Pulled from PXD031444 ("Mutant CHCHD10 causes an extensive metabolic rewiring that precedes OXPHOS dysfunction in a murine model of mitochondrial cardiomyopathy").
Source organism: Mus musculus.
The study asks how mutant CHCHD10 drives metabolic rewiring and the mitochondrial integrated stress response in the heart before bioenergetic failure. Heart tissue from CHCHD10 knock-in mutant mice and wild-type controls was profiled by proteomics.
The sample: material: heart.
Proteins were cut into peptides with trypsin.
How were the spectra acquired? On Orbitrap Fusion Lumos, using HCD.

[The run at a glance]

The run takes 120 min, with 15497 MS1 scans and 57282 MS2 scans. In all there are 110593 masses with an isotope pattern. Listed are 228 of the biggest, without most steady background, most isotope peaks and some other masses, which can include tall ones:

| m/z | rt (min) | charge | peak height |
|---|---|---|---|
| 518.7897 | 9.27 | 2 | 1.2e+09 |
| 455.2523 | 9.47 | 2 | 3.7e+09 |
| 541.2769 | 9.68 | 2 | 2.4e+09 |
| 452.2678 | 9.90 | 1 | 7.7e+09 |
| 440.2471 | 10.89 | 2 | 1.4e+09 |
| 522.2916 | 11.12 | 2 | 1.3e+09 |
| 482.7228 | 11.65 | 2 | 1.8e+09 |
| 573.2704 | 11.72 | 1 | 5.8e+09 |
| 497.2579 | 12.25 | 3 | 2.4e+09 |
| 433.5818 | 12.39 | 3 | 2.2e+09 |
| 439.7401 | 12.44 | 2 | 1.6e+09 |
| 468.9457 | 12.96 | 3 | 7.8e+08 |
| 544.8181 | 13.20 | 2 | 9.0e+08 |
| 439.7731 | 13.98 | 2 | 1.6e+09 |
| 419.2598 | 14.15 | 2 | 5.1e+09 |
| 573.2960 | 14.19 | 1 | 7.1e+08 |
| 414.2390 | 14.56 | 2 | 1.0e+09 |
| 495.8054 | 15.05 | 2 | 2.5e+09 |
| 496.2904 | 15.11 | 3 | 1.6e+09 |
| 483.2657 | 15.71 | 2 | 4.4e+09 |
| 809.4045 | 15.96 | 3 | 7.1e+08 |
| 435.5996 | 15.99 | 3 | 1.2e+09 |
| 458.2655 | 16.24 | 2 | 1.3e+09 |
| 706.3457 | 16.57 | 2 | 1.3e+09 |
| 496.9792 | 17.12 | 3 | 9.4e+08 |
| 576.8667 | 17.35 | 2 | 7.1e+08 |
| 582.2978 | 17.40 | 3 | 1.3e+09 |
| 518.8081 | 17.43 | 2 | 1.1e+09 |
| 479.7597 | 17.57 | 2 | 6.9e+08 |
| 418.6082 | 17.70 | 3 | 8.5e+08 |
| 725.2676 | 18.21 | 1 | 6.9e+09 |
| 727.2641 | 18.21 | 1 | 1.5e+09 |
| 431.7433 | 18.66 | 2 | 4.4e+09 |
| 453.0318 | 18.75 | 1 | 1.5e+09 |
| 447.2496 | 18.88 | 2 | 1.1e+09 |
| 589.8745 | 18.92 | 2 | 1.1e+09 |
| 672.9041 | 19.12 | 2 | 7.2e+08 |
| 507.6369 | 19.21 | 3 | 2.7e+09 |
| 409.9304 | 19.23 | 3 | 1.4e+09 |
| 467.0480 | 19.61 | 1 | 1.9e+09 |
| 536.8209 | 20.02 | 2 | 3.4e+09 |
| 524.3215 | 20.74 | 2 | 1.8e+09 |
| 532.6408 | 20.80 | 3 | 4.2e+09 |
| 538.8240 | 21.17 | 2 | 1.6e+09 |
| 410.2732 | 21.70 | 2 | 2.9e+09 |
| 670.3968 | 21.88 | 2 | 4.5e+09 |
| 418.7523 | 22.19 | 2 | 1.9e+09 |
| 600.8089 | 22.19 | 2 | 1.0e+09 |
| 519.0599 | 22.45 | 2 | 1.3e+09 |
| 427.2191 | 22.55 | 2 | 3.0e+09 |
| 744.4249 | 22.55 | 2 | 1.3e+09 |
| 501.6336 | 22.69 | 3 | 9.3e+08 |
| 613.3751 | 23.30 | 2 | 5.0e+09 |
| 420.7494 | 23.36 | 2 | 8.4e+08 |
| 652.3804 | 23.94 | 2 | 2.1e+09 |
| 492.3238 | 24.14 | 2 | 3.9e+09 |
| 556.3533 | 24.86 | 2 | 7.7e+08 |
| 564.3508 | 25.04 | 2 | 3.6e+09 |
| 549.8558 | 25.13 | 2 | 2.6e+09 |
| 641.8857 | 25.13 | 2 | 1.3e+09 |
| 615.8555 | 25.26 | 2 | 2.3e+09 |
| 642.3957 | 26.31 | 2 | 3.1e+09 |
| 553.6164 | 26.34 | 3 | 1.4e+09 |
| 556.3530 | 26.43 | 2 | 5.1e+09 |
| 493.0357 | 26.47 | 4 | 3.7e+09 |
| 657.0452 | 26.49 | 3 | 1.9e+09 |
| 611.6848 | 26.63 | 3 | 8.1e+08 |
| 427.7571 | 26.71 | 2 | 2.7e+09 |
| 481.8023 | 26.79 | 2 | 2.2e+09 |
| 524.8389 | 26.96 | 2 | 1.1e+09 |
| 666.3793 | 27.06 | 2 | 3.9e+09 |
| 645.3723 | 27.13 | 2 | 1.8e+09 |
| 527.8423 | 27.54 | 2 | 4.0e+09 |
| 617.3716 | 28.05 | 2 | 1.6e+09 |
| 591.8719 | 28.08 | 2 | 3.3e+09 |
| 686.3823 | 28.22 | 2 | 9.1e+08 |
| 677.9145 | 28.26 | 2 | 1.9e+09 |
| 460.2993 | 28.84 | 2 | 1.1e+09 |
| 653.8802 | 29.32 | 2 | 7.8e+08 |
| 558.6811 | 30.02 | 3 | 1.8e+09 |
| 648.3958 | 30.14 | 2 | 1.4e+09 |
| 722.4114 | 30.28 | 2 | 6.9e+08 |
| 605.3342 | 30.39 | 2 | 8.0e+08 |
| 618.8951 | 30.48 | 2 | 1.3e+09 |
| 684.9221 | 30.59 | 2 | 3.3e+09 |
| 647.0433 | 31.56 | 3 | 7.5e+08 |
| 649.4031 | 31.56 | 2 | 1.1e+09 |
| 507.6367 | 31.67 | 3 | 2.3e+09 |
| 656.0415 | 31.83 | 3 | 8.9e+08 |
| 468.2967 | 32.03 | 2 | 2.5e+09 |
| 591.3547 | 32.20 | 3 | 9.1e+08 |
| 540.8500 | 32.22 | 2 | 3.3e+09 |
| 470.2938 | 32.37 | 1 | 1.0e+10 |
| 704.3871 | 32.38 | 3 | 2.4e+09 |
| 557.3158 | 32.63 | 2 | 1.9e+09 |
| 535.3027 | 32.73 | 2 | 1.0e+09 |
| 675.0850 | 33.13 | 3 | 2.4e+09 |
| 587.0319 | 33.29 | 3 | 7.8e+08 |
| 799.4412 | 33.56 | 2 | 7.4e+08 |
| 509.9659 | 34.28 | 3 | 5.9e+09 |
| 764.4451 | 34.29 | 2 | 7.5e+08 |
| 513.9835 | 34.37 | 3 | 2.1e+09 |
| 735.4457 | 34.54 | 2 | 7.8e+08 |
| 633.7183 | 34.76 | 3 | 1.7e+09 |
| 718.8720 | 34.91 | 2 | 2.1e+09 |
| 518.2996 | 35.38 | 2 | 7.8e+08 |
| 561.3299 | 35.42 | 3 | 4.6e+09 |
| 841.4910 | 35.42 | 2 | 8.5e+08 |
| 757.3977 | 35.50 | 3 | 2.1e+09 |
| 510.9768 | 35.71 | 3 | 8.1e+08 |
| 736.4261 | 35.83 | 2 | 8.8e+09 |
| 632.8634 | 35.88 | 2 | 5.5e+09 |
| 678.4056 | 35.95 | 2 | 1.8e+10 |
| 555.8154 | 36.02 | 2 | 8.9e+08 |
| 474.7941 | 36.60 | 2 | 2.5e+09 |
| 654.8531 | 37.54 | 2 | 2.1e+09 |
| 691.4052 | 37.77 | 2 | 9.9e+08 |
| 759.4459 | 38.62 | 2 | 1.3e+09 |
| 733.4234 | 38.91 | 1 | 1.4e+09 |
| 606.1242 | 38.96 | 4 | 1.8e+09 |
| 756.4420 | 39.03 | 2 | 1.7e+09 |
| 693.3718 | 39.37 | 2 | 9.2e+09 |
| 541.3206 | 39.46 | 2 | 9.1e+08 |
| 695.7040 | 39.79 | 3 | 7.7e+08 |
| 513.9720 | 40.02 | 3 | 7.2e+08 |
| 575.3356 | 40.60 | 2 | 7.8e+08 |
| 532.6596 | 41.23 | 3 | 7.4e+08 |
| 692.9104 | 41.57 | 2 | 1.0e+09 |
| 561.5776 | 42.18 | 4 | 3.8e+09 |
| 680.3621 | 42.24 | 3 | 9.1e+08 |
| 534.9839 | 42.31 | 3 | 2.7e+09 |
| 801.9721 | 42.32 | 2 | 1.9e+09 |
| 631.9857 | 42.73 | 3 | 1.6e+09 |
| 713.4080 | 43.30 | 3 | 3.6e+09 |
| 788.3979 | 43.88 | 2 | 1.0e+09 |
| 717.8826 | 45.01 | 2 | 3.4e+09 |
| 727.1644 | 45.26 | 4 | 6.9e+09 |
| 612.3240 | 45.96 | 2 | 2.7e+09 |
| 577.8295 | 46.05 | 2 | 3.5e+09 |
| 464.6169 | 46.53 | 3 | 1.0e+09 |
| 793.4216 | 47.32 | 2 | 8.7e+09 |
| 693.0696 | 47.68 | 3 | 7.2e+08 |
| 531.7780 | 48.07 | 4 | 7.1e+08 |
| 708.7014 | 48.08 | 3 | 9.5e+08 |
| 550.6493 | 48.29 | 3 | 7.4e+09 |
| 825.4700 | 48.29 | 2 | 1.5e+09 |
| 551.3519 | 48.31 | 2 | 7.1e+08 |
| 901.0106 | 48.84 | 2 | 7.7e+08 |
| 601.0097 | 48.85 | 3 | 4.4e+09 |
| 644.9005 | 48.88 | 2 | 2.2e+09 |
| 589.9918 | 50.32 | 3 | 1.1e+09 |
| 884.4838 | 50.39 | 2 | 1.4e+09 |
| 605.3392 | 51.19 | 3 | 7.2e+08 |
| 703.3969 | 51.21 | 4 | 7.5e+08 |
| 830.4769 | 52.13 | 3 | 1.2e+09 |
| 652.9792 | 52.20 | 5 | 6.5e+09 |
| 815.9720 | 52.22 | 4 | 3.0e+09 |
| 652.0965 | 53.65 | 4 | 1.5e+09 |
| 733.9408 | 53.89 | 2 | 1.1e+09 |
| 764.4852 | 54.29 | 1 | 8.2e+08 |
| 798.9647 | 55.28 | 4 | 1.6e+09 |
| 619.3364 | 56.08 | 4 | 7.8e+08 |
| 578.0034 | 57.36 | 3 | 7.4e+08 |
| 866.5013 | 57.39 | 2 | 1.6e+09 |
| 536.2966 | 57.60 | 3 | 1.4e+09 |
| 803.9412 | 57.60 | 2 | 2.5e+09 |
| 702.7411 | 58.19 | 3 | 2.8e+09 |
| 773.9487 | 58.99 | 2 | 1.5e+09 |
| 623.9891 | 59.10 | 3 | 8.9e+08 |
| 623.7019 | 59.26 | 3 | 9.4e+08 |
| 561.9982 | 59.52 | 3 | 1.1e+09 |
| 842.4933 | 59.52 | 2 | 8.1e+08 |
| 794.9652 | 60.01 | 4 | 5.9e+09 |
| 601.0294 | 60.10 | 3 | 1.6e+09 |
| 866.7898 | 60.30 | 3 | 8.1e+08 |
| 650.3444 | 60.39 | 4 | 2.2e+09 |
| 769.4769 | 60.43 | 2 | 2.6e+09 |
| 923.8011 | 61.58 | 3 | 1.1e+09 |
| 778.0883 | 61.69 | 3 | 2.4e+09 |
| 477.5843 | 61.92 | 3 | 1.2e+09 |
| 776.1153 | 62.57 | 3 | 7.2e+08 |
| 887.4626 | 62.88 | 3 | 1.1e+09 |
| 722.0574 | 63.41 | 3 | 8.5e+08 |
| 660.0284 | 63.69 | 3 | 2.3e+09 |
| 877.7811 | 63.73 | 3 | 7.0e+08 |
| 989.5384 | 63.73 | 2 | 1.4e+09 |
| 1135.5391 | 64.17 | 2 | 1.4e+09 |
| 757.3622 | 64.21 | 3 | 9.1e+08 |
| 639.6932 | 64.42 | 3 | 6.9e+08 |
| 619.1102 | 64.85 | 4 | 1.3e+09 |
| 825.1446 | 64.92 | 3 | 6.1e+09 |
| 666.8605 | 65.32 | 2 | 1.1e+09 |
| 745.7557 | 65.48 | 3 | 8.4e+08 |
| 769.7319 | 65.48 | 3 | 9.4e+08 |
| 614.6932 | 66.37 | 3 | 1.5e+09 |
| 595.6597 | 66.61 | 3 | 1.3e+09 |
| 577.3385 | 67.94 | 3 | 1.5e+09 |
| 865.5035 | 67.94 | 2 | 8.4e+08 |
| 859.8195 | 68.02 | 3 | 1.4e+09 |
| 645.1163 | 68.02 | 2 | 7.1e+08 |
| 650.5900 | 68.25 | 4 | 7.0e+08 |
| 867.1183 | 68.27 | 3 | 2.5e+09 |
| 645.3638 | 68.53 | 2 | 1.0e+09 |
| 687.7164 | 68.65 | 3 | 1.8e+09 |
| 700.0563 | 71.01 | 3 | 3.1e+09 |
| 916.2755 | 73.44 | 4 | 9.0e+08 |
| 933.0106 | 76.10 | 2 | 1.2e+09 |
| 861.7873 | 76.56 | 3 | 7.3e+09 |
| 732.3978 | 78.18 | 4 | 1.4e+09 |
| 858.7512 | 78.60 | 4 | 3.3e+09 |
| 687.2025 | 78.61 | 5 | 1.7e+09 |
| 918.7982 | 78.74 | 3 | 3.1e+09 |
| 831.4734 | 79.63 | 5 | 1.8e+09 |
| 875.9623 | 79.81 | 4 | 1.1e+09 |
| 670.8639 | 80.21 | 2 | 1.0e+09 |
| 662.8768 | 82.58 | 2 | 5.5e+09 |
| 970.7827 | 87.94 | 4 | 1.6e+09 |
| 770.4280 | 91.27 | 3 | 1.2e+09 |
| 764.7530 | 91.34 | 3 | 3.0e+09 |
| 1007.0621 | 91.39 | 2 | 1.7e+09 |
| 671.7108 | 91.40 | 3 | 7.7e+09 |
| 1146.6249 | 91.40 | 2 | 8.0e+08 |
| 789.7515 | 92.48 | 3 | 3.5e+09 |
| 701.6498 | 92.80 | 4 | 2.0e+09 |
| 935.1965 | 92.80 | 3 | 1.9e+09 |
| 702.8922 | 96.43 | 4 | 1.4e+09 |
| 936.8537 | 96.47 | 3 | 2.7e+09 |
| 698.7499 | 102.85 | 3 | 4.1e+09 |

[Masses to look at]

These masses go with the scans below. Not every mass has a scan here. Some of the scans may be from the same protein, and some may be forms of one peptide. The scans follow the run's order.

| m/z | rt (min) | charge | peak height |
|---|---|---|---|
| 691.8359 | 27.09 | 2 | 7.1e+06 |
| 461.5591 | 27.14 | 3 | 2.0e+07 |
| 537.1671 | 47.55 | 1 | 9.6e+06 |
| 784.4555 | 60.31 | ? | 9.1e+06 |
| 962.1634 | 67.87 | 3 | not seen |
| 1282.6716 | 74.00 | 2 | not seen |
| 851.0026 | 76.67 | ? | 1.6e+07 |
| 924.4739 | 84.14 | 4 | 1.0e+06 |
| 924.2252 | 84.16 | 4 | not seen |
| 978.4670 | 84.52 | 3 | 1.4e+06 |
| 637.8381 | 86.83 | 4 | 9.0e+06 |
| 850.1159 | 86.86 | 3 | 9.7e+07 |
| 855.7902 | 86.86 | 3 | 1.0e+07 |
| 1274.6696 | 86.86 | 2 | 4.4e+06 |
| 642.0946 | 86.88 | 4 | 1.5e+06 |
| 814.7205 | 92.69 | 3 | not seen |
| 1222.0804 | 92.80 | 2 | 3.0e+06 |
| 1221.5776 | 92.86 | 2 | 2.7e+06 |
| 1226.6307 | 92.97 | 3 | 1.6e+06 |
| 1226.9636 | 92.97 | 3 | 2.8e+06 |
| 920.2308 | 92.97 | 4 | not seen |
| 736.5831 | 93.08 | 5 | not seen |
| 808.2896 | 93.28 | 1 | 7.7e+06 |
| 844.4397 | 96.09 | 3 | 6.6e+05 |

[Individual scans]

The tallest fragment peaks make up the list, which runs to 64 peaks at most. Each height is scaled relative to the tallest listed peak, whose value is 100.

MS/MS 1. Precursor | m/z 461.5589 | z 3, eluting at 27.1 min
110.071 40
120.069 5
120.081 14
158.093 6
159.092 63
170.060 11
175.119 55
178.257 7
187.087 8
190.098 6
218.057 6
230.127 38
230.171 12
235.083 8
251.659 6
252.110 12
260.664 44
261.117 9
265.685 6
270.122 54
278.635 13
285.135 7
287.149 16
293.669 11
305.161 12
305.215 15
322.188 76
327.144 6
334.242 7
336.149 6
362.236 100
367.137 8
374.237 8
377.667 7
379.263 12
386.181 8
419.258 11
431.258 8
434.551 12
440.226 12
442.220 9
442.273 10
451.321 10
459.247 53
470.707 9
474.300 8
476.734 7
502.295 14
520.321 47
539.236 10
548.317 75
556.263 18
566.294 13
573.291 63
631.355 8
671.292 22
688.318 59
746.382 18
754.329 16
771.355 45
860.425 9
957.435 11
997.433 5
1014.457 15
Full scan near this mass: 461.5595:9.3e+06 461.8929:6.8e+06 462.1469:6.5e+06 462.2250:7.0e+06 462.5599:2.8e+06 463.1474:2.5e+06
Shortlist: {"[TMTpro]-GWM[Oxidation]DNHFR": "99%"}
From: Apolipoprotein C-III (Apoc3, P33622)
Ion assignments:
110.071  H immonium
120.081  F immonium
158.093  y1-NH3
159.092  W immonium
175.119  y1
230.127  y3²⁺
252.110  int NH
278.635  y4-NH3²⁺
285.135  int HF
287.149  y4²⁺
305.161  y2-NH3
305.215  intact tag
322.188  y2
334.242  a1
336.149  y5-NH3²⁺
362.236  b1
367.137  int DNH
440.226  precursor-CH4SO³⁺
442.220  y3-NH3
459.247  y3
520.321  a2
548.317  b2
556.263  y4-NH3
573.291  y4
631.355  b3-CH4SO
671.292  y5-NH3
688.318  y5
746.382  b4-CH4SO
771.355  y6-CH4SO
860.425  b5-CH4SO
957.435  y7-CH4SO

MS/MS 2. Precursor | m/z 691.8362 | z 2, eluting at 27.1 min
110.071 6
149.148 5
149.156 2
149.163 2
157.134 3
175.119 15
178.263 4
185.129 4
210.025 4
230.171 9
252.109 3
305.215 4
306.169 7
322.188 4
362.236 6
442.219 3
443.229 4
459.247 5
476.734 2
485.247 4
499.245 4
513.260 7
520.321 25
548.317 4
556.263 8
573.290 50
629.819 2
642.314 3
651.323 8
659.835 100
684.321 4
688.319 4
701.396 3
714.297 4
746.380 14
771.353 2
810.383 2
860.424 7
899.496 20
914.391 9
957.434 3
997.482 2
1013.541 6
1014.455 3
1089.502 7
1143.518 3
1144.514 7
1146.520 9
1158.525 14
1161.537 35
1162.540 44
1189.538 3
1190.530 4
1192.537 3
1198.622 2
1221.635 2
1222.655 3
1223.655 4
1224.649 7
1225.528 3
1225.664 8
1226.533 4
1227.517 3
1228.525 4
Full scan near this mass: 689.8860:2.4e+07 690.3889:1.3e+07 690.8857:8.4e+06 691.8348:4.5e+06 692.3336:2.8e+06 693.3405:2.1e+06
Same neutral mass as scan 1, in a different charge state and at about the same time. The peaks in common include that scan's b1, b2, y1, y2, y3, y4 and y5.
Shortlist: {"[TMTpro]-GWM[Oxidation]DNHFR": "99%"}
From: Apolipoprotein C-III (Apoc3, P33622)
Ion assignments:
110.071  H immonium
175.119  y1
305.215  intact tag
322.188  y2
362.236  b1
442.219  y3-NH3
459.247  y3
520.321  a2
548.317  b2
556.263  y4-NH3
573.290  y4
659.835  precursor-CH4SO²⁺
688.319  y5
746.380  b4-CH4SO
771.353  y6-CH4SO
810.383  b4
860.424  b5-CH4SO
957.434  y7-CH4SO
997.482  b6-CH4SO
1190.530  b7-H2O

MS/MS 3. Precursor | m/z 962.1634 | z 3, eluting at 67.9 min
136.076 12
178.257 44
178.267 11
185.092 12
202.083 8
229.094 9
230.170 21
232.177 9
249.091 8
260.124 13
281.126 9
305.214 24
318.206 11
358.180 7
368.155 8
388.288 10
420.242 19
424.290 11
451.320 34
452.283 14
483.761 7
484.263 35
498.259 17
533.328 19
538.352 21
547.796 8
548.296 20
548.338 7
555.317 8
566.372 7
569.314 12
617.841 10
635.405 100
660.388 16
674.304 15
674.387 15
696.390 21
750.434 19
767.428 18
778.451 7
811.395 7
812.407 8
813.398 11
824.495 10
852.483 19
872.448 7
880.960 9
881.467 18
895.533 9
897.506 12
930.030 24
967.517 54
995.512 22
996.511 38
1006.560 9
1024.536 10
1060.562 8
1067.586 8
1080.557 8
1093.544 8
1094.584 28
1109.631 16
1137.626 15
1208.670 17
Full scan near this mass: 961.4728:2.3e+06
Shortlist: {"[TMTpro]-YREVN[Deamidated]GLPIM[Oxidation]ESNYFDPSK[TMTpro]": "98%"}
From: NADH dehydrogenase [ubiquinone] 1 beta subcomplex subunit 11, mitochondrial (Ndufb11, O09111)
Ion assignments:
136.076  Y immonium
305.214  intact tag
318.206  y3²⁺
358.180  int PIM[Oxidation]
451.320  y1
484.263  b5²⁺
538.352  y2
569.314  b7²⁺
617.841  b8²⁺
635.405  y3
674.387  b9²⁺
750.434  y4
824.495  a4
852.483  b4
897.506  y5
967.517  b5
1024.536  b6
1060.562  y6
1109.631  a7
1137.626  b7

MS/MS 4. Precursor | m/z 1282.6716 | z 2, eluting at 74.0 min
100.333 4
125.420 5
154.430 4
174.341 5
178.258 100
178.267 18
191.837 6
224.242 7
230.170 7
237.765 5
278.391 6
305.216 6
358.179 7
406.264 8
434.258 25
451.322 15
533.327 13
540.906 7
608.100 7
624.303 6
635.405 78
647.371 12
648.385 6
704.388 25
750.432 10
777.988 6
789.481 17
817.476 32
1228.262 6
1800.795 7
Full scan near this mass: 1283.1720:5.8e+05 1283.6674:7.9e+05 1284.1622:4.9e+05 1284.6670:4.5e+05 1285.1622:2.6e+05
Compared with scan 3, the neutral mass is about 320.14 Da lighter. Shared peaks include scan 3's y1, y3 and y4. Shifted by that mass: scan 3's b5 to 647.371 (b3 here), b6 to 704.388 (b4 here), b7 to 817.476 (b5 here).
Shortlist: {"[TMTpro]-EVNGLPIM[Oxidation]ESNYFDPSK[TMTpro]": "99%"}
From: NADH dehydrogenase [ubiquinone] 1 beta subcomplex subunit 11, mitochondrial (Ndufb11, O09111)
Ion assignments:
305.216  intact tag
358.179  int PIM[Oxidation]
406.264  a1
434.258  b1
451.322  y1
533.327  b2
635.405  y3
647.371  b3
704.388  b4
750.432  y4
789.481  a5
817.476  b5

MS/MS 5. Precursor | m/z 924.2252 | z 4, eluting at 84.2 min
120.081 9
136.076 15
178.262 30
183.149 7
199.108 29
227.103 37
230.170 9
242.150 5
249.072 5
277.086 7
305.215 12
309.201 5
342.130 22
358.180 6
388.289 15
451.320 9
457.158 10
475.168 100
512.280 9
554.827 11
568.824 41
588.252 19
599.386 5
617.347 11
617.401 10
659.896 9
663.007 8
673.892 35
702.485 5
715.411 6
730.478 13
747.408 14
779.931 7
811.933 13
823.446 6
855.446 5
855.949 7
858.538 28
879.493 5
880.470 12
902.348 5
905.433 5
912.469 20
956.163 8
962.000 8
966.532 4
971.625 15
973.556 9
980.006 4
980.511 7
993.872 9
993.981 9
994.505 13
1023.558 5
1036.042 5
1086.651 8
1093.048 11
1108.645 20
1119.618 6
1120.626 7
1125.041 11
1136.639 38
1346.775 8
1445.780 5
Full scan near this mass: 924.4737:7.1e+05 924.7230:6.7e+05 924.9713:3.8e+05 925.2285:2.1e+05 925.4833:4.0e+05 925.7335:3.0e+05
Shortlist: {"[TMTpro]-YREVNGLPIM[Oxidation]ESNYFDPSK[TMTpro]IQLPEDD": "99%"}
From: NADH dehydrogenase [ubiquinone] 1 beta subcomplex subunit 11, mitochondrial (Ndufb11, O09111)
Ion assignments:
120.081  F immonium
136.076  Y immonium
199.108  int PE-CO
227.103  int PE
242.150  int IQ
249.072  y2
277.086  int M[Oxidation]E
305.215  intact tag
342.130  int PED
358.180  int PIM[Oxidation]
457.158  y4-H2O
475.168  y4
512.280  b6²⁺
568.824  b7²⁺
588.252  y5
617.347  b8²⁺
673.892  b9²⁺
730.478  int PSK[TMTpro]I
747.408  b10²⁺
811.933  b11²⁺
855.446  b12²⁺
855.949  b12²⁺+i
858.538  int PSK[TMTpro]IQ
912.469  b13²⁺
966.532  b5
971.625  int PSK[TMTpro]IQL
1023.558  b6
1108.645  a7
1119.618  b7-NH3
1120.626  b7-NH3+i
1125.041  b16²⁺
1136.639  b7
1346.775  b9
1445.780  y10

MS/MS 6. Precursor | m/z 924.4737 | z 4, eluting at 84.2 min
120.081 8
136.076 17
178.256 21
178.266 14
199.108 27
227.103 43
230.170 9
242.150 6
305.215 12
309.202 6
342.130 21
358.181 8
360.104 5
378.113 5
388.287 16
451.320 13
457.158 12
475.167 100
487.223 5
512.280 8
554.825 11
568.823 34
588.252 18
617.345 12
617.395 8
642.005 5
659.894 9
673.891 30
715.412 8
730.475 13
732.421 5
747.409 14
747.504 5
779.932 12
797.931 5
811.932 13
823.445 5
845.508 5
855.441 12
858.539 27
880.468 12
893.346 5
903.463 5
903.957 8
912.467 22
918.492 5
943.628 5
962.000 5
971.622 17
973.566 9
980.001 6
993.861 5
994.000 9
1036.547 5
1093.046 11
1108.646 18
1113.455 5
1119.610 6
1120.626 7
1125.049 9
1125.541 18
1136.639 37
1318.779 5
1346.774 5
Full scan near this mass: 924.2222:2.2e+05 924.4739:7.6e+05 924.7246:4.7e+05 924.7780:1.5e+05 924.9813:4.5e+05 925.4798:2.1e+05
Shortlist: {"[TMTpro]-YREVNGLPIM[Oxidation]ESNYFDPSK[TMTpro]IQLPEDD via the M+1 peak": "98%"}
From: NADH dehydrogenase [ubiquinone] 1 beta subcomplex subunit 11, mitochondrial (Ndufb11, O09111)
Ion assignments:
120.081  F immonium
136.076  Y immonium
199.108  int PE-CO
227.103  int PE
242.150  int IQ
305.215  intact tag
342.130  int PED
358.181  int PIM[Oxidation]
360.104  y3-H2O
378.113  y3
457.158  y4-H2O
475.167  y4
487.223  int PIM[Oxidation]E
512.280  b6²⁺
568.823  b7²⁺
588.252  y5
617.345  b8²⁺
617.395  int PSK[TMTpro]
673.891  b9²⁺
730.475  int PSK[TMTpro]I
732.421  int DPSK[TMTpro]
747.409  b10²⁺
811.932  b11²⁺
855.441  b12²⁺
858.539  int PSK[TMTpro]IQ
903.463  b13-H2O²⁺
903.957  b13-NH3²⁺
912.467  b13²⁺
971.622  int PSK[TMTpro]IQL
994.000  b14²⁺
1108.646  a7
1119.610  b7-NH3
1125.049  b16²⁺
1125.541  b16²⁺+i
1136.639  b7
1318.779  a9
1346.774  b9

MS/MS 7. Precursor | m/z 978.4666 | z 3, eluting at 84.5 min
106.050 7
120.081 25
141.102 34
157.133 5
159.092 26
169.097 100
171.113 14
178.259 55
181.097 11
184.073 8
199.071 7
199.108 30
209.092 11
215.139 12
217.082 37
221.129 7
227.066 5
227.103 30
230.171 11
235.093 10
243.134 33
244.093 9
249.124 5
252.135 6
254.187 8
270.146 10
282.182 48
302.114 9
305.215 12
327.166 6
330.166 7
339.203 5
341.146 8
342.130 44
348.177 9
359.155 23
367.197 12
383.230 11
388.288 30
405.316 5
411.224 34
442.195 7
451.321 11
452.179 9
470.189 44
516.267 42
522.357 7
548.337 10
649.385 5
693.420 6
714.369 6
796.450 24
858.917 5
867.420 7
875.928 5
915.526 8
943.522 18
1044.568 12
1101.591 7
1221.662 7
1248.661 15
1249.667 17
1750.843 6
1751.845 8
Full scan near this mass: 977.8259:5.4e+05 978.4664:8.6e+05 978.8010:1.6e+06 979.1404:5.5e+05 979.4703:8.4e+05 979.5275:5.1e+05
Shortlist: {"FTDK[TMTpro]FTGFWDSNPEDQPTPAIES": "99%"}
From: Apolipoprotein C-III (Apoc3, P33622)
Ion assignments:
106.050  y1
120.081  F immonium
159.092  W immonium
217.082  y2-H2O
221.129  a2
235.093  y2
249.124  b2
252.135  int TPA-H2O
270.146  int TPA
282.182  int PAI
305.215  intact tag
327.166  int QPT
330.166  y3-H2O
341.146  int NPE
342.130  int PED
348.177  y3
367.197  int PTPA
383.230  int TPAI
411.224  int PAIE
442.195  int DQPT
470.189  int PEDQ
516.267  y5
649.385  int TDK[TMTpro]
714.369  y7
796.450  b4
875.928  b12²⁺
915.526  a5
943.522  b5
1044.568  b6
1101.591  b7
1248.661  b8
1249.667  b8+i
1750.843  b12
1751.845  b12+i

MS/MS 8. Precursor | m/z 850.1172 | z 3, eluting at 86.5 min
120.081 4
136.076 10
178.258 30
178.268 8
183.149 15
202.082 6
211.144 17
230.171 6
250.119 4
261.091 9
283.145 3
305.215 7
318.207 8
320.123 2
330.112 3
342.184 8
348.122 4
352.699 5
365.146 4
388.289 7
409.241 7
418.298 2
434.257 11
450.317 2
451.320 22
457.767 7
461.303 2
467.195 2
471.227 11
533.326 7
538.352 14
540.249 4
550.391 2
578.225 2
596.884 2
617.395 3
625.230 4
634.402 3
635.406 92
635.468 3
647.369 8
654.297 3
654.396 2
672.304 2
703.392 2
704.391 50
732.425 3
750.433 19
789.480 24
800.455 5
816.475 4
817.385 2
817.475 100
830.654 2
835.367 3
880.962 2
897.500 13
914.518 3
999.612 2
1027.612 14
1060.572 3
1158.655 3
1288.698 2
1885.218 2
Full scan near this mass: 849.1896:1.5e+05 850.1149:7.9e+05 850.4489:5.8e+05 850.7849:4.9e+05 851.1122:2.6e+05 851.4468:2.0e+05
Compared with scan 4, the neutral mass is about 16.00 Da lighter. Recurring here: that scan's b1, b2, b3, b4, b5, y1, y3 and y4.
Shortlist: {"[TMTpro]-EVNGLPIMESNYFDPSK[TMTpro]": "99%"}
From: NADH dehydrogenase [ubiquinone] 1 beta subcomplex subunit 11, mitochondrial (Ndufb11, O09111)
Ion assignments:
120.081  F immonium
136.076  Y immonium
183.149  int LP-CO
202.082  int SN
211.144  int LP
261.091  int ME
305.215  intact tag
318.207  y3²⁺
330.112  int MES-H2O
342.184  int PIM
348.122  int MES
365.146  int SNY
434.257  b1
451.320  y1
471.227  int PIME
533.326  b2
538.352  y2
617.395  y3-H2O
635.406  y3
647.369  b3
672.304  int PIMESN
704.391  b4
732.425  y4-H2O
750.433  y4
789.480  a5
800.455  b5-NH3
817.475  b5
897.500  y5
999.612  a7
1027.612  b7
1060.572  y6
1158.655  b8

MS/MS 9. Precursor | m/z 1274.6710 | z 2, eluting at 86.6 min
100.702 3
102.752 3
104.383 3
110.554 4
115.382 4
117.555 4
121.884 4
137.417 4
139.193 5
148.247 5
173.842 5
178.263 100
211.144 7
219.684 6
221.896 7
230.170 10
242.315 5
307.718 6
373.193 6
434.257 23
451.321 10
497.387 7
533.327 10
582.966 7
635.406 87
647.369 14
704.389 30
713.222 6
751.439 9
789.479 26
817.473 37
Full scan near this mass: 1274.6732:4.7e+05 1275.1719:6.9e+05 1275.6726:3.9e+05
Same neutral mass as scan 8, at another charge and at about the same time. Recurring here: that scan's b1, b2, b3, b4, b5, y1 and y3.
Shortlist: {"[TMTpro]-EVNGLPIMESNYFDPSK[TMTpro]": "90%"}
From: NADH dehydrogenase [ubiquinone] 1 beta subcomplex subunit 11, mitochondrial (Ndufb11, O09111)
Ion assignments:
211.144  int LP
434.257  b1
451.321  y1
533.327  b2
635.406  y3
647.369  b3
704.389  b4
789.479  a5
817.473  b5

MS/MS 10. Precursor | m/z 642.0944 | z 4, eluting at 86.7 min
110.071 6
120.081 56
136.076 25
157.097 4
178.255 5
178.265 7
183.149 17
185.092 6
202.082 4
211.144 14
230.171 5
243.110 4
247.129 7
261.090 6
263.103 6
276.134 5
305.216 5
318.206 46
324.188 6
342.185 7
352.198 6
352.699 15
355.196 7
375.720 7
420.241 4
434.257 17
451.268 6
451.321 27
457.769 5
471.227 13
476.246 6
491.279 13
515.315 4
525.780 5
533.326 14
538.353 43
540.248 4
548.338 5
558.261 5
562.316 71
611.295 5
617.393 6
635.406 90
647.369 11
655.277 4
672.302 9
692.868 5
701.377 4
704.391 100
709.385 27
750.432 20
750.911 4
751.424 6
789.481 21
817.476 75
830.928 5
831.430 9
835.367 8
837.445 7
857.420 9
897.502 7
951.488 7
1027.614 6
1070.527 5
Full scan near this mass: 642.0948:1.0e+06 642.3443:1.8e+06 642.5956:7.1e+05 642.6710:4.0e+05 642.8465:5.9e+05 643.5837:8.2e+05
Shortlist: {"[TMTpro]-EVNGLPIM[Oxidation]ESNYFDPSK[TMTpro] via the M+1 peak": "85%"}
From: NADH dehydrogenase [ubiquinone] 1 beta subcomplex subunit 11, mitochondrial (Ndufb11, O09111)
Ion assignments:
120.081  F immonium
136.076  Y immonium
157.097  int PS-CO
183.149  int LP-CO
185.092  int PS
202.082  int SN
211.144  int LP
263.103  int FD
305.216  intact tag
318.206  y3²⁺
375.720  y4²⁺
434.257  b1
451.321  y1
515.315  b2-H2O
533.326  b2
538.353  y2
617.393  y3-H2O
635.406  y3
647.369  b3
704.391  b4
750.432  y4
789.481  a5
817.476  b5
897.502  y5
1027.614  b7

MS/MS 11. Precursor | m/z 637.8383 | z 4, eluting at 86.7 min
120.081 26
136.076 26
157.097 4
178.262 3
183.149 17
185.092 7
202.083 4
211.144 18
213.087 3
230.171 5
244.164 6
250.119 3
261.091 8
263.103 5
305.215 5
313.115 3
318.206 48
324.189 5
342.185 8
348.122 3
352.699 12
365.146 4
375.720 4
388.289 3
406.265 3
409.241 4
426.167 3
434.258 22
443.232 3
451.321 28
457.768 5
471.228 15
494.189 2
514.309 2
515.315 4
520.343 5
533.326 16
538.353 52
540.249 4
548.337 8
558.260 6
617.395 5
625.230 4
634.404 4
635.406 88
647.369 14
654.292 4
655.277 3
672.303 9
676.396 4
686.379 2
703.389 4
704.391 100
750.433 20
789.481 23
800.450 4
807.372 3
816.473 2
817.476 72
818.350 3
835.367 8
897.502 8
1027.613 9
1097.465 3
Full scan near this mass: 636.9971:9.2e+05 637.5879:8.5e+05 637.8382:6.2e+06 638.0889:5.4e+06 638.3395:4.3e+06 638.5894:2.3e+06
Same neutral mass as scan 9, at another charge and at about the same time. The peaks in common include scan 9's b1, b2, b3, b4, b5, y1 and y3.
Shortlist: {"[TMTpro]-EVNGLPIMESNYFDPSK[TMTpro]": "99%"}
From: NADH dehydrogenase [ubiquinone] 1 beta subcomplex subunit 11, mitochondrial (Ndufb11, O09111)
Ion assignments:
120.081  F immonium
136.076  Y immonium
157.097  int PS-CO
183.149  int LP-CO
185.092  int PS
202.083  int SN
211.144  int LP
213.087  int DP
261.091  int ME
263.103  int FD
305.215  intact tag
318.206  y3²⁺
342.185  int PIM
348.122  int MES
365.146  int SNY
375.720  y4²⁺
406.265  a1
426.167  int YFD
434.258  b1
451.321  y1
471.228  int PIME
494.189  int ESNY
515.315  b2-H2O
520.343  y2-H2O
533.326  b2
538.353  y2
558.260  int PIMES
617.395  y3-H2O
635.406  y3
647.369  b3
672.303  int PIMESN
676.396  a4
686.379  b4-H2O
704.391  b4
750.433  y4
789.481  a5
800.450  b5-NH3
817.476  b5
897.502  y5
1027.613  b7

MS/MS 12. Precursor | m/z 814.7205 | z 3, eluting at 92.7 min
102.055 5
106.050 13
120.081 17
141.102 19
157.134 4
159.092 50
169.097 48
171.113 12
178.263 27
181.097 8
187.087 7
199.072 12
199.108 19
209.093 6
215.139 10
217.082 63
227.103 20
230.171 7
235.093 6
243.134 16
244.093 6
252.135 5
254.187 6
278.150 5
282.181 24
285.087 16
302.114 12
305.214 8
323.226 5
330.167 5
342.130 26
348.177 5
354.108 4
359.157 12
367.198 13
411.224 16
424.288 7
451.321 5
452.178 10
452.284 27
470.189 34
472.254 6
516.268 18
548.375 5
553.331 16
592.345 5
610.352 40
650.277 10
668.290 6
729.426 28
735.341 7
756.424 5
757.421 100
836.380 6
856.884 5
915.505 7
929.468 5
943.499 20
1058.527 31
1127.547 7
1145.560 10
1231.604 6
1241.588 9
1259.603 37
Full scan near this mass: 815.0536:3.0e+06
Relative to scan 7, the neutral mass is about 491.24 Da lighter. The peaks in common include scan 7's y1, y2, y3 and y5. Shifted by that mass: that scan's b5 to 452.284 (b1 here), b6 to 553.331 (b2 here), b7 to 610.352 (b3 here), b8 to 757.421 (b4 here), b12 to 1259.603 (b8 here).
Shortlist: {"[TMTpro]-FTGFWDSNPEDQPTPAIES": "99%"}
From: Apolipoprotein C-III (Apoc3, P33622)
Ion assignments:
102.055  E immonium
106.050  y1
120.081  F immonium
141.102  int PA-CO
159.092  W immonium
169.097  int PA
171.113  int PT-CO
181.097  int PT-H2O
199.108  int PT
209.093  int PE-H2O
215.139  int IE-CO
217.082  y2-H2O
227.103  int PE
235.093  y2
243.134  int IE
244.093  int DQ
282.181  int PAI
302.114  int WD
305.214  intact tag
330.167  y3-H2O
342.130  int PED
348.177  y3
367.198  int PTPA
411.224  int PAIE
424.288  a1
452.284  b1
470.189  int PEDQ
516.268  y5
553.331  b2
592.345  b3-H2O
610.352  b3
668.290  int PEDQPT
729.426  a4
757.421  b4
915.505  a5
943.499  b5
1058.527  b6
1127.547  b7-H2O
1145.560  b7
1231.604  a8
1241.588  b8-H2O
1259.603  b8

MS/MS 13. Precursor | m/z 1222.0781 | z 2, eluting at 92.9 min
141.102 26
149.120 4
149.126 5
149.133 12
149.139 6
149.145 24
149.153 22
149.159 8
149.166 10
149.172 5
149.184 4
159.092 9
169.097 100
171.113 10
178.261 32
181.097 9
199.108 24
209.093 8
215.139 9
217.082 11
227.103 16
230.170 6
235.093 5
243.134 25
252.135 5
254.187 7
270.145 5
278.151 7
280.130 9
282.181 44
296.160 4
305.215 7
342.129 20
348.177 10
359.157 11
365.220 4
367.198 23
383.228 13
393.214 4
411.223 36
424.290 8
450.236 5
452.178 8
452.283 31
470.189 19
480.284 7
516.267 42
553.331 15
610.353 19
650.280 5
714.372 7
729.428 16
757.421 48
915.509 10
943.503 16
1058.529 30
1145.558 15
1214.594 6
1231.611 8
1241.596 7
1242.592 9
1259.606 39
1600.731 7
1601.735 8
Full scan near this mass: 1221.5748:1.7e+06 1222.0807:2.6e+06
Shortlist: {"[TMTpro]-FTGFWDSNPEDQPTPAIES via the M+1 peak": "99%"}
From: Apolipoprotein C-III (Apoc3, P33622)
Ion assignments:
159.092  W immonium
217.082  y2-H2O
235.093  y2
252.135  int TPA-H2O
270.145  int TPA
278.151  int PTP-H2O
282.181  int PAI
296.160  int PTP
305.215  intact tag
342.129  int PED
348.177  y3
367.198  int PTPA
383.228  int TPAI
411.223  int PAIE
424.290  a1
452.283  b1
470.189  int PEDQ
480.284  int PTPAI
516.267  y5
553.331  b2
610.353  b3
714.372  y7
729.428  a4
757.421  b4
915.509  a5
943.503  b5
1058.529  b6
1145.558  b7
1231.611  a8
1241.596  b8-H2O
1242.592  b8-H2O+i
1259.606  b8
1600.731  b11
1601.735  b11+i

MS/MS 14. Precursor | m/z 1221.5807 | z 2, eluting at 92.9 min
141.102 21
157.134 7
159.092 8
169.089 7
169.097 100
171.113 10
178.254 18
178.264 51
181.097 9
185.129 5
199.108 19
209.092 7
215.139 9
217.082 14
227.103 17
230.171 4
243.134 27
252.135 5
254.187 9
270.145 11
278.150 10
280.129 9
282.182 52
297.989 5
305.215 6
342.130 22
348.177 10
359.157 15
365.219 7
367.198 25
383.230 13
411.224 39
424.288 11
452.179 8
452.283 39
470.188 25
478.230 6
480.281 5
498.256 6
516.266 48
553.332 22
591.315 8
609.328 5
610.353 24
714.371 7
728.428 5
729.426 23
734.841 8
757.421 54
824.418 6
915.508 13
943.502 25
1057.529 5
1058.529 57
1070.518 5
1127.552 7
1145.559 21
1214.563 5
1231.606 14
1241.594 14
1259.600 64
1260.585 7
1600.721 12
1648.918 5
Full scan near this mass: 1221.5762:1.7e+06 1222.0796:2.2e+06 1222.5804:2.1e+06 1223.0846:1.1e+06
Same neutral mass as scan 12, at another charge and at about the same time. Recurring here: that scan's b3, b4, b5, b6, b7, b8, y3 and y5.
Shortlist: {"[TMTpro]-FTGFWDSNPEDQPTPAIES": "99%"}
From: Apolipoprotein C-III (Apoc3, P33622)
Ion assignments:
159.092  W immonium
217.082  y2-H2O
252.135  int TPA-H2O
270.145  int TPA
282.182  int PAI
305.215  intact tag
342.130  int PED
348.177  y3
367.198  int PTPA
383.230  int TPAI
411.224  int PAIE
424.288  a1
452.283  b1
470.188  int PEDQ
480.281  int PTPAI
498.256  y5-H2O
516.266  y5
553.332  b2
609.328  int PTPAIE
610.353  b3
714.371  y7
729.426  a4
757.421  b4
824.418  y8-H2O
915.508  a5
943.502  b5
1058.529  b6
1127.552  b7-H2O
1145.559  b7
1231.606  a8
1241.594  b8-H2O
1259.600  b8
1600.721  b11

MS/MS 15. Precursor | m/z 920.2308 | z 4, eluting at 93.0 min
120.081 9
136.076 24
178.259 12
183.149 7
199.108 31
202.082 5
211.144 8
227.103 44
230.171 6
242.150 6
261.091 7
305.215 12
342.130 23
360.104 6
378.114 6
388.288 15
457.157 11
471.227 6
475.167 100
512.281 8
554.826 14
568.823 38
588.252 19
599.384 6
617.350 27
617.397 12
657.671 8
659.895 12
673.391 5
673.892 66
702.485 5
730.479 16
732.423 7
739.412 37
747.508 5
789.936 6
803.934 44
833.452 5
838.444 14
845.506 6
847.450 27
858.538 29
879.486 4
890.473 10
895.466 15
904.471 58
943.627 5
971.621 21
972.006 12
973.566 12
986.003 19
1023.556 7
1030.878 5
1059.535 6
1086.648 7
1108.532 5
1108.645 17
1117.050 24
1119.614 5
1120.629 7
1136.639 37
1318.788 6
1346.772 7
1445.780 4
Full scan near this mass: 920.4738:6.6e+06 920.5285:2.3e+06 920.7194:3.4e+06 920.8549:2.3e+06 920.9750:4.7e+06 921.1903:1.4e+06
Against scan 5, the neutral mass is about 15.98 Da lighter. The peaks in common include scan 5's b7, b7²⁺, b8²⁺, b9, b9²⁺, y4, y5 and y10. Shifted by that mass, divided by the ion's charge: scan 5's b10²⁺ to 739.412, b11²⁺ to 803.934, b12²⁺ to 847.450, b13²⁺ to 904.471, b16²⁺ to 1117.050.
Shortlist: {"[TMTpro]-YREVNGLPIMESNYFDPSK[TMTpro]IQLPEDD": "90%"}
From: NADH dehydrogenase [ubiquinone] 1 beta subcomplex subunit 11, mitochondrial (Ndufb11, O09111)
Ion assignments:
120.081  F immonium
136.076  Y immonium
183.149  int LP-CO
199.108  int PE-CO
202.082  int SN
211.144  int LP
227.103  int PE
242.150  int IQ
261.091  int ME
305.215  intact tag
342.130  int PED
360.104  y3-H2O
378.114  y3
457.157  y4-H2O
471.227  int PIME
475.167  y4
512.281  b6²⁺
568.823  b7²⁺
588.252  y5
599.384  int PSK[TMTpro]-H2O
617.350  b8²⁺
617.397  int PSK[TMTpro]
673.892  b9²⁺
730.479  int PSK[TMTpro]I
732.423  int DPSK[TMTpro]
739.412  b10²⁺
803.934  b11²⁺
838.444  b12-H2O²⁺
847.450  b12²⁺
858.538  int PSK[TMTpro]IQ
895.466  b13-H2O²⁺
904.471  b13²⁺
971.621  int PSK[TMTpro]IQL
986.003  b14²⁺
1023.556  b6
1030.878  b21³⁺
1059.535  b15²⁺
1108.532  b16-NH3²⁺
1108.645  a7
1117.050  b16²⁺
1119.614  b7-NH3
1136.639  b7
1318.788  a9
1346.772  b9
1445.780  y10

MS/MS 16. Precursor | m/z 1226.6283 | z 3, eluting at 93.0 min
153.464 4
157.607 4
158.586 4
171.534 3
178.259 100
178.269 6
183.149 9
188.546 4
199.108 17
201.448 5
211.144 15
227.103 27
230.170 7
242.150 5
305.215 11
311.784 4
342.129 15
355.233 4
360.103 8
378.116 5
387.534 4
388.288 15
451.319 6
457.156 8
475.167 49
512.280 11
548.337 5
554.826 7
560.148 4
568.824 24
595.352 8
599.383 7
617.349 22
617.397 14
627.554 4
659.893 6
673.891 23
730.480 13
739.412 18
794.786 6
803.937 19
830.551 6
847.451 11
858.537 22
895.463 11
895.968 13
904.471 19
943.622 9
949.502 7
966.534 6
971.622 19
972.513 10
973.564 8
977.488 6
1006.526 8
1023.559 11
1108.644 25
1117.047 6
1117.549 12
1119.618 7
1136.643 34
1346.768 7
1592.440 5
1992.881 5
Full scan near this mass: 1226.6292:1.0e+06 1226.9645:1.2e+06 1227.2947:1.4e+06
The same neutral mass as scan 15, at another charge and at about the same time. Shared peaks include that scan's b9²⁺, b10²⁺, b11²⁺, b12²⁺, b13²⁺, b16²⁺, y3 and y4.
Shortlist: {"[TMTpro]-YREVNGLPIMESNYFDPSK[TMTpro]IQLPEDD": "90%"}
From: NADH dehydrogenase [ubiquinone] 1 beta subcomplex subunit 11, mitochondrial (Ndufb11, O09111)
Ion assignments:
183.149  int LP-CO
199.108  int PE-CO
211.144  int LP
227.103  int PE
242.150  int IQ
305.215  intact tag
342.129  int PED
355.233  int IQL
360.103  y3-H2O
378.116  y3
457.156  y4-H2O
475.167  y4
512.280  b6²⁺
568.824  b7²⁺
599.383  int PSK[TMTpro]-H2O
617.349  b8²⁺
617.397  int PSK[TMTpro]
673.891  b9²⁺
730.480  int PSK[TMTpro]I
739.412  b10²⁺
803.937  b11²⁺
847.451  b12²⁺
858.537  int PSK[TMTpro]IQ
895.463  b13-H2O²⁺
895.968  b13-NH3²⁺
904.471  b13²⁺
949.502  b5-NH3
966.534  b5
971.622  int PSK[TMTpro]IQL
977.488  b14-NH3²⁺
1006.526  b6-NH3
1023.559  b6
1108.644  a7
1117.047  b16²⁺
1117.549  b16²⁺+i
1119.618  b7-NH3
1136.643  b7
1346.768  b9

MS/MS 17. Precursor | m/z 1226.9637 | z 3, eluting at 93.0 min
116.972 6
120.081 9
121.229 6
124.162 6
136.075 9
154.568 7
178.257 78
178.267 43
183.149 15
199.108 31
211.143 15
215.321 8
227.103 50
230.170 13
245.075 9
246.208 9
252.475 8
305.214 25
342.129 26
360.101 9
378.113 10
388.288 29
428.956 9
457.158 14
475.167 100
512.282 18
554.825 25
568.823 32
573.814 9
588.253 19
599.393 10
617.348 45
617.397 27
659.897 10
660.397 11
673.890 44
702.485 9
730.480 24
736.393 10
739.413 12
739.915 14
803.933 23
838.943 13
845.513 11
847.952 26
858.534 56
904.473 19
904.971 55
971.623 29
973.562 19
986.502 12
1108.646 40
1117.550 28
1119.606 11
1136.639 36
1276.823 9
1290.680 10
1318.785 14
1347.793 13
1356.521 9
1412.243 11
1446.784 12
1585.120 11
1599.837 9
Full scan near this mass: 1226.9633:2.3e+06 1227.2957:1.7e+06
Shortlist: {"[TMTpro]-YREVNGLPIMESNYFDPSK[TMTpro]IQLPEDD via the M+1 peak": "60%", "[TMTpro]-YREVNGLPIMESN[Deamidated]YFDPSK[TMTpro]IQLPEDD": "25%"}
Either deamidation, or the instrument picked a heavier isotope.
From: NADH dehydrogenase [ubiquinone] 1 beta subcomplex subunit 11, mitochondrial (Ndufb11, O09111)
Ion assignments (top candidate):
120.081  F immonium
136.075  Y immonium
305.214  intact tag
342.129  int PED
360.101  y3-H2O
378.113  y3
457.158  y4-H2O
475.167  y4
512.282  b6²⁺
568.823  b7²⁺
588.253  y5
617.348  b8²⁺
617.397  int PSK[TMTpro]
673.890  b9²⁺
730.480  int PSK[TMTpro]I
736.393  b3-NH3
739.413  b10²⁺
739.915  b10²⁺+i
803.933  b11²⁺
838.943  b12-NH3²⁺
858.534  int PSK[TMTpro]IQ
904.473  b13²⁺
904.971  b13²⁺+i
971.623  int PSK[TMTpro]IQL
1108.646  a7
1119.606  b7-NH3
1136.639  b7

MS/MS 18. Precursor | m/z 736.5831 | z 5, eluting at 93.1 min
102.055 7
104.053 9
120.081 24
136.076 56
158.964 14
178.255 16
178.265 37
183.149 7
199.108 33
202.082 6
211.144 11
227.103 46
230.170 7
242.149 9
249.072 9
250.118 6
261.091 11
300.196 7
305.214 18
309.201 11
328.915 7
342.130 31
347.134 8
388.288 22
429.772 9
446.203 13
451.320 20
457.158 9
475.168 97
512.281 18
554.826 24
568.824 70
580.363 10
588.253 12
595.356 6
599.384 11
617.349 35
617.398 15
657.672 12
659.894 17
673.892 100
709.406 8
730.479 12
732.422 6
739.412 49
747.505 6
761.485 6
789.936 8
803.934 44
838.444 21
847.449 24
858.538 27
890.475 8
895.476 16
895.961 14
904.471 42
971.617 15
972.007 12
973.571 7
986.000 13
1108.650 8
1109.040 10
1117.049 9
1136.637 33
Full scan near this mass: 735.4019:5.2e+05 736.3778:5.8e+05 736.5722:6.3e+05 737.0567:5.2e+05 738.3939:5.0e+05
Shortlist: {"[TMTpro]-YREVNGLPIMESNYFDPSK[TMTpro]IQLPEDD via the M+1 peak": "98%"}
From: NADH dehydrogenase [ubiquinone] 1 beta subcomplex subunit 11, mitochondrial (Ndufb11, O09111)
Ion assignments:
102.055  E immonium
104.053  M immonium
120.081  F immonium
136.076  Y immonium
183.149  int LP-CO
199.108  int PE-CO
202.082  int SN
211.144  int LP
227.103  int PE
242.149  int IQ
249.072  y2
261.091  int ME
305.214  intact tag
342.130  int PED
457.158  y4-H2O
475.168  y4
512.281  b6²⁺
568.824  b7²⁺
588.253  y5
599.384  int PSK[TMTpro]-H2O
617.349  b8²⁺
617.398  int PSK[TMTpro]
673.892  b9²⁺
730.479  int PSK[TMTpro]I
732.422  int DPSK[TMTpro]
739.412  b10²⁺
761.485  int SK[TMTpro]IQ
803.934  b11²⁺
838.444  b12-H2O²⁺
847.449  b12²⁺
858.538  int PSK[TMTpro]IQ
895.961  b13-NH3²⁺
904.471  b13²⁺
971.617  int PSK[TMTpro]IQL
986.000  b14²⁺
1108.650  a7
1117.049  b16²⁺
1136.637  b7

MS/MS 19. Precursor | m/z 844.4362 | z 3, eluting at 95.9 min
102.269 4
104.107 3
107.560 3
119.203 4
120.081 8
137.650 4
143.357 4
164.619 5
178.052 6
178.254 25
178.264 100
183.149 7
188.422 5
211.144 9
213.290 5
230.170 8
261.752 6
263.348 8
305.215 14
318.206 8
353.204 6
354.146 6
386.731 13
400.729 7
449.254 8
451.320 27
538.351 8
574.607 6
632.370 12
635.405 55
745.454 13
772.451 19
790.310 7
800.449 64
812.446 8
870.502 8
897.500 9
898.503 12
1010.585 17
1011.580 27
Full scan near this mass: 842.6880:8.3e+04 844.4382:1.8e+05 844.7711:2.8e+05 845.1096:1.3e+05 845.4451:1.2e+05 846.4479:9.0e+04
Shortlist: {"[TMTpro]-EVN[Ammonia-loss]GLPIMESNYFDPSK[TMTpro]": "35%"}
From: NADH dehydrogenase [ubiquinone] 1 beta subcomplex subunit 11, mitochondrial (Ndufb11, O09111), if the peptide is right
Ion assignments:
120.081  F immonium
305.215  intact tag
318.206  y3²⁺
449.254  y5²⁺
451.320  y1
538.351  y2
635.405  y3
772.451  a5
800.449  b5
897.500  b6
1010.585  b7

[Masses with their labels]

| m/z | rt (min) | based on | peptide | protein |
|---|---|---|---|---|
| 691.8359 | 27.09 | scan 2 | [TMTpro]-GWM[Oxidation]DNHFR | Apoc3 |
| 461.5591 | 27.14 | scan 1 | [TMTpro]-GWM[Oxidation]DNHFR | Apoc3 |
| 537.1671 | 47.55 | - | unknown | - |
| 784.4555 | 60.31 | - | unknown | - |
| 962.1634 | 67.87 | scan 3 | [TMTpro]-YREVN[Deamidated]GLPIM[Oxidation]ESNYFDPSK[TMTpro] | Ndufb11 |
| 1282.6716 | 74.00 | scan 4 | [TMTpro]-EVNGLPIM[Oxidation]ESNYFDPSK[TMTpro] | Ndufb11 |
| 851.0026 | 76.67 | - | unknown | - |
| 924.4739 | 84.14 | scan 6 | [TMTpro]-YREVNGLPIM[Oxidation]ESNYFDPSK[TMTpro]IQLPEDD via the M+1 peak | Ndufb11 |
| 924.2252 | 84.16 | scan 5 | [TMTpro]-YREVNGLPIM[Oxidation]ESNYFDPSK[TMTpro]IQLPEDD | Ndufb11 |
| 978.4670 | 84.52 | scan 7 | FTDK[TMTpro]FTGFWDSNPEDQPTPAIES | Apoc3 |
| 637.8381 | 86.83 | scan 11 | [TMTpro]-EVNGLPIMESNYFDPSK[TMTpro] | Ndufb11 |
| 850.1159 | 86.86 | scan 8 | [TMTpro]-EVNGLPIMESNYFDPSK[TMTpro] | Ndufb11 |
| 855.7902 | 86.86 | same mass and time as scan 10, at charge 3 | [TMTpro]-EVNGLPIM[Oxidation]ESNYFDPSK[TMTpro] via the M+1 peak | Ndufb11 |
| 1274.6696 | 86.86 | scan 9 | [TMTpro]-EVNGLPIMESNYFDPSK[TMTpro] | Ndufb11 |
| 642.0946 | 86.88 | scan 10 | [TMTpro]-EVNGLPIM[Oxidation]ESNYFDPSK[TMTpro] via the M+1 peak | Ndufb11 |
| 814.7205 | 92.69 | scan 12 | [TMTpro]-FTGFWDSNPEDQPTPAIES | Apoc3 |
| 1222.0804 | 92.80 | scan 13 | [TMTpro]-FTGFWDSNPEDQPTPAIES via the M+1 peak | Apoc3 |
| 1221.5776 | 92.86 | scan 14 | [TMTpro]-FTGFWDSNPEDQPTPAIES | Apoc3 |
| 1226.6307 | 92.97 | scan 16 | [TMTpro]-YREVNGLPIMESNYFDPSK[TMTpro]IQLPEDD | Ndufb11 |
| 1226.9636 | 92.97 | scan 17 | [TMTpro]-YREVNGLPIMESNYFDPSK[TMTpro]IQLPEDD via the M+1 peak (uncertain) | Ndufb11 |
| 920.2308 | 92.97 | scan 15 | [TMTpro]-YREVNGLPIMESNYFDPSK[TMTpro]IQLPEDD | Ndufb11 |
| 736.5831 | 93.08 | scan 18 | [TMTpro]-YREVNGLPIMESNYFDPSK[TMTpro]IQLPEDD via the M+1 peak | Ndufb11 |
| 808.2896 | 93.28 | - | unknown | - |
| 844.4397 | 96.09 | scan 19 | [TMTpro]-EVN[Ammonia-loss]GLPIMESNYFDPSK[TMTpro] (only a guess) | Ndufb11, if the peptide is right |

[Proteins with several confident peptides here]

- Scans 1, 2, 7, 12, 13 and 14: 3 peptides of Apolipoprotein C-III (Apoc3, P33622). These scans cover residues 61-68 and 77-99 of its 99 residues.
- Scans 3, 4, 5, 6, 8, 9, 10, 11, 15, 16, 17 and 18: 3 peptides of NADH dehydrogenase [ubiquinone] 1 beta subcomplex subunit 11, mitochondrial (Ndufb11, O09111). These scans cover residues 126-151 of its 151 residues. Scan 19 may belong here too.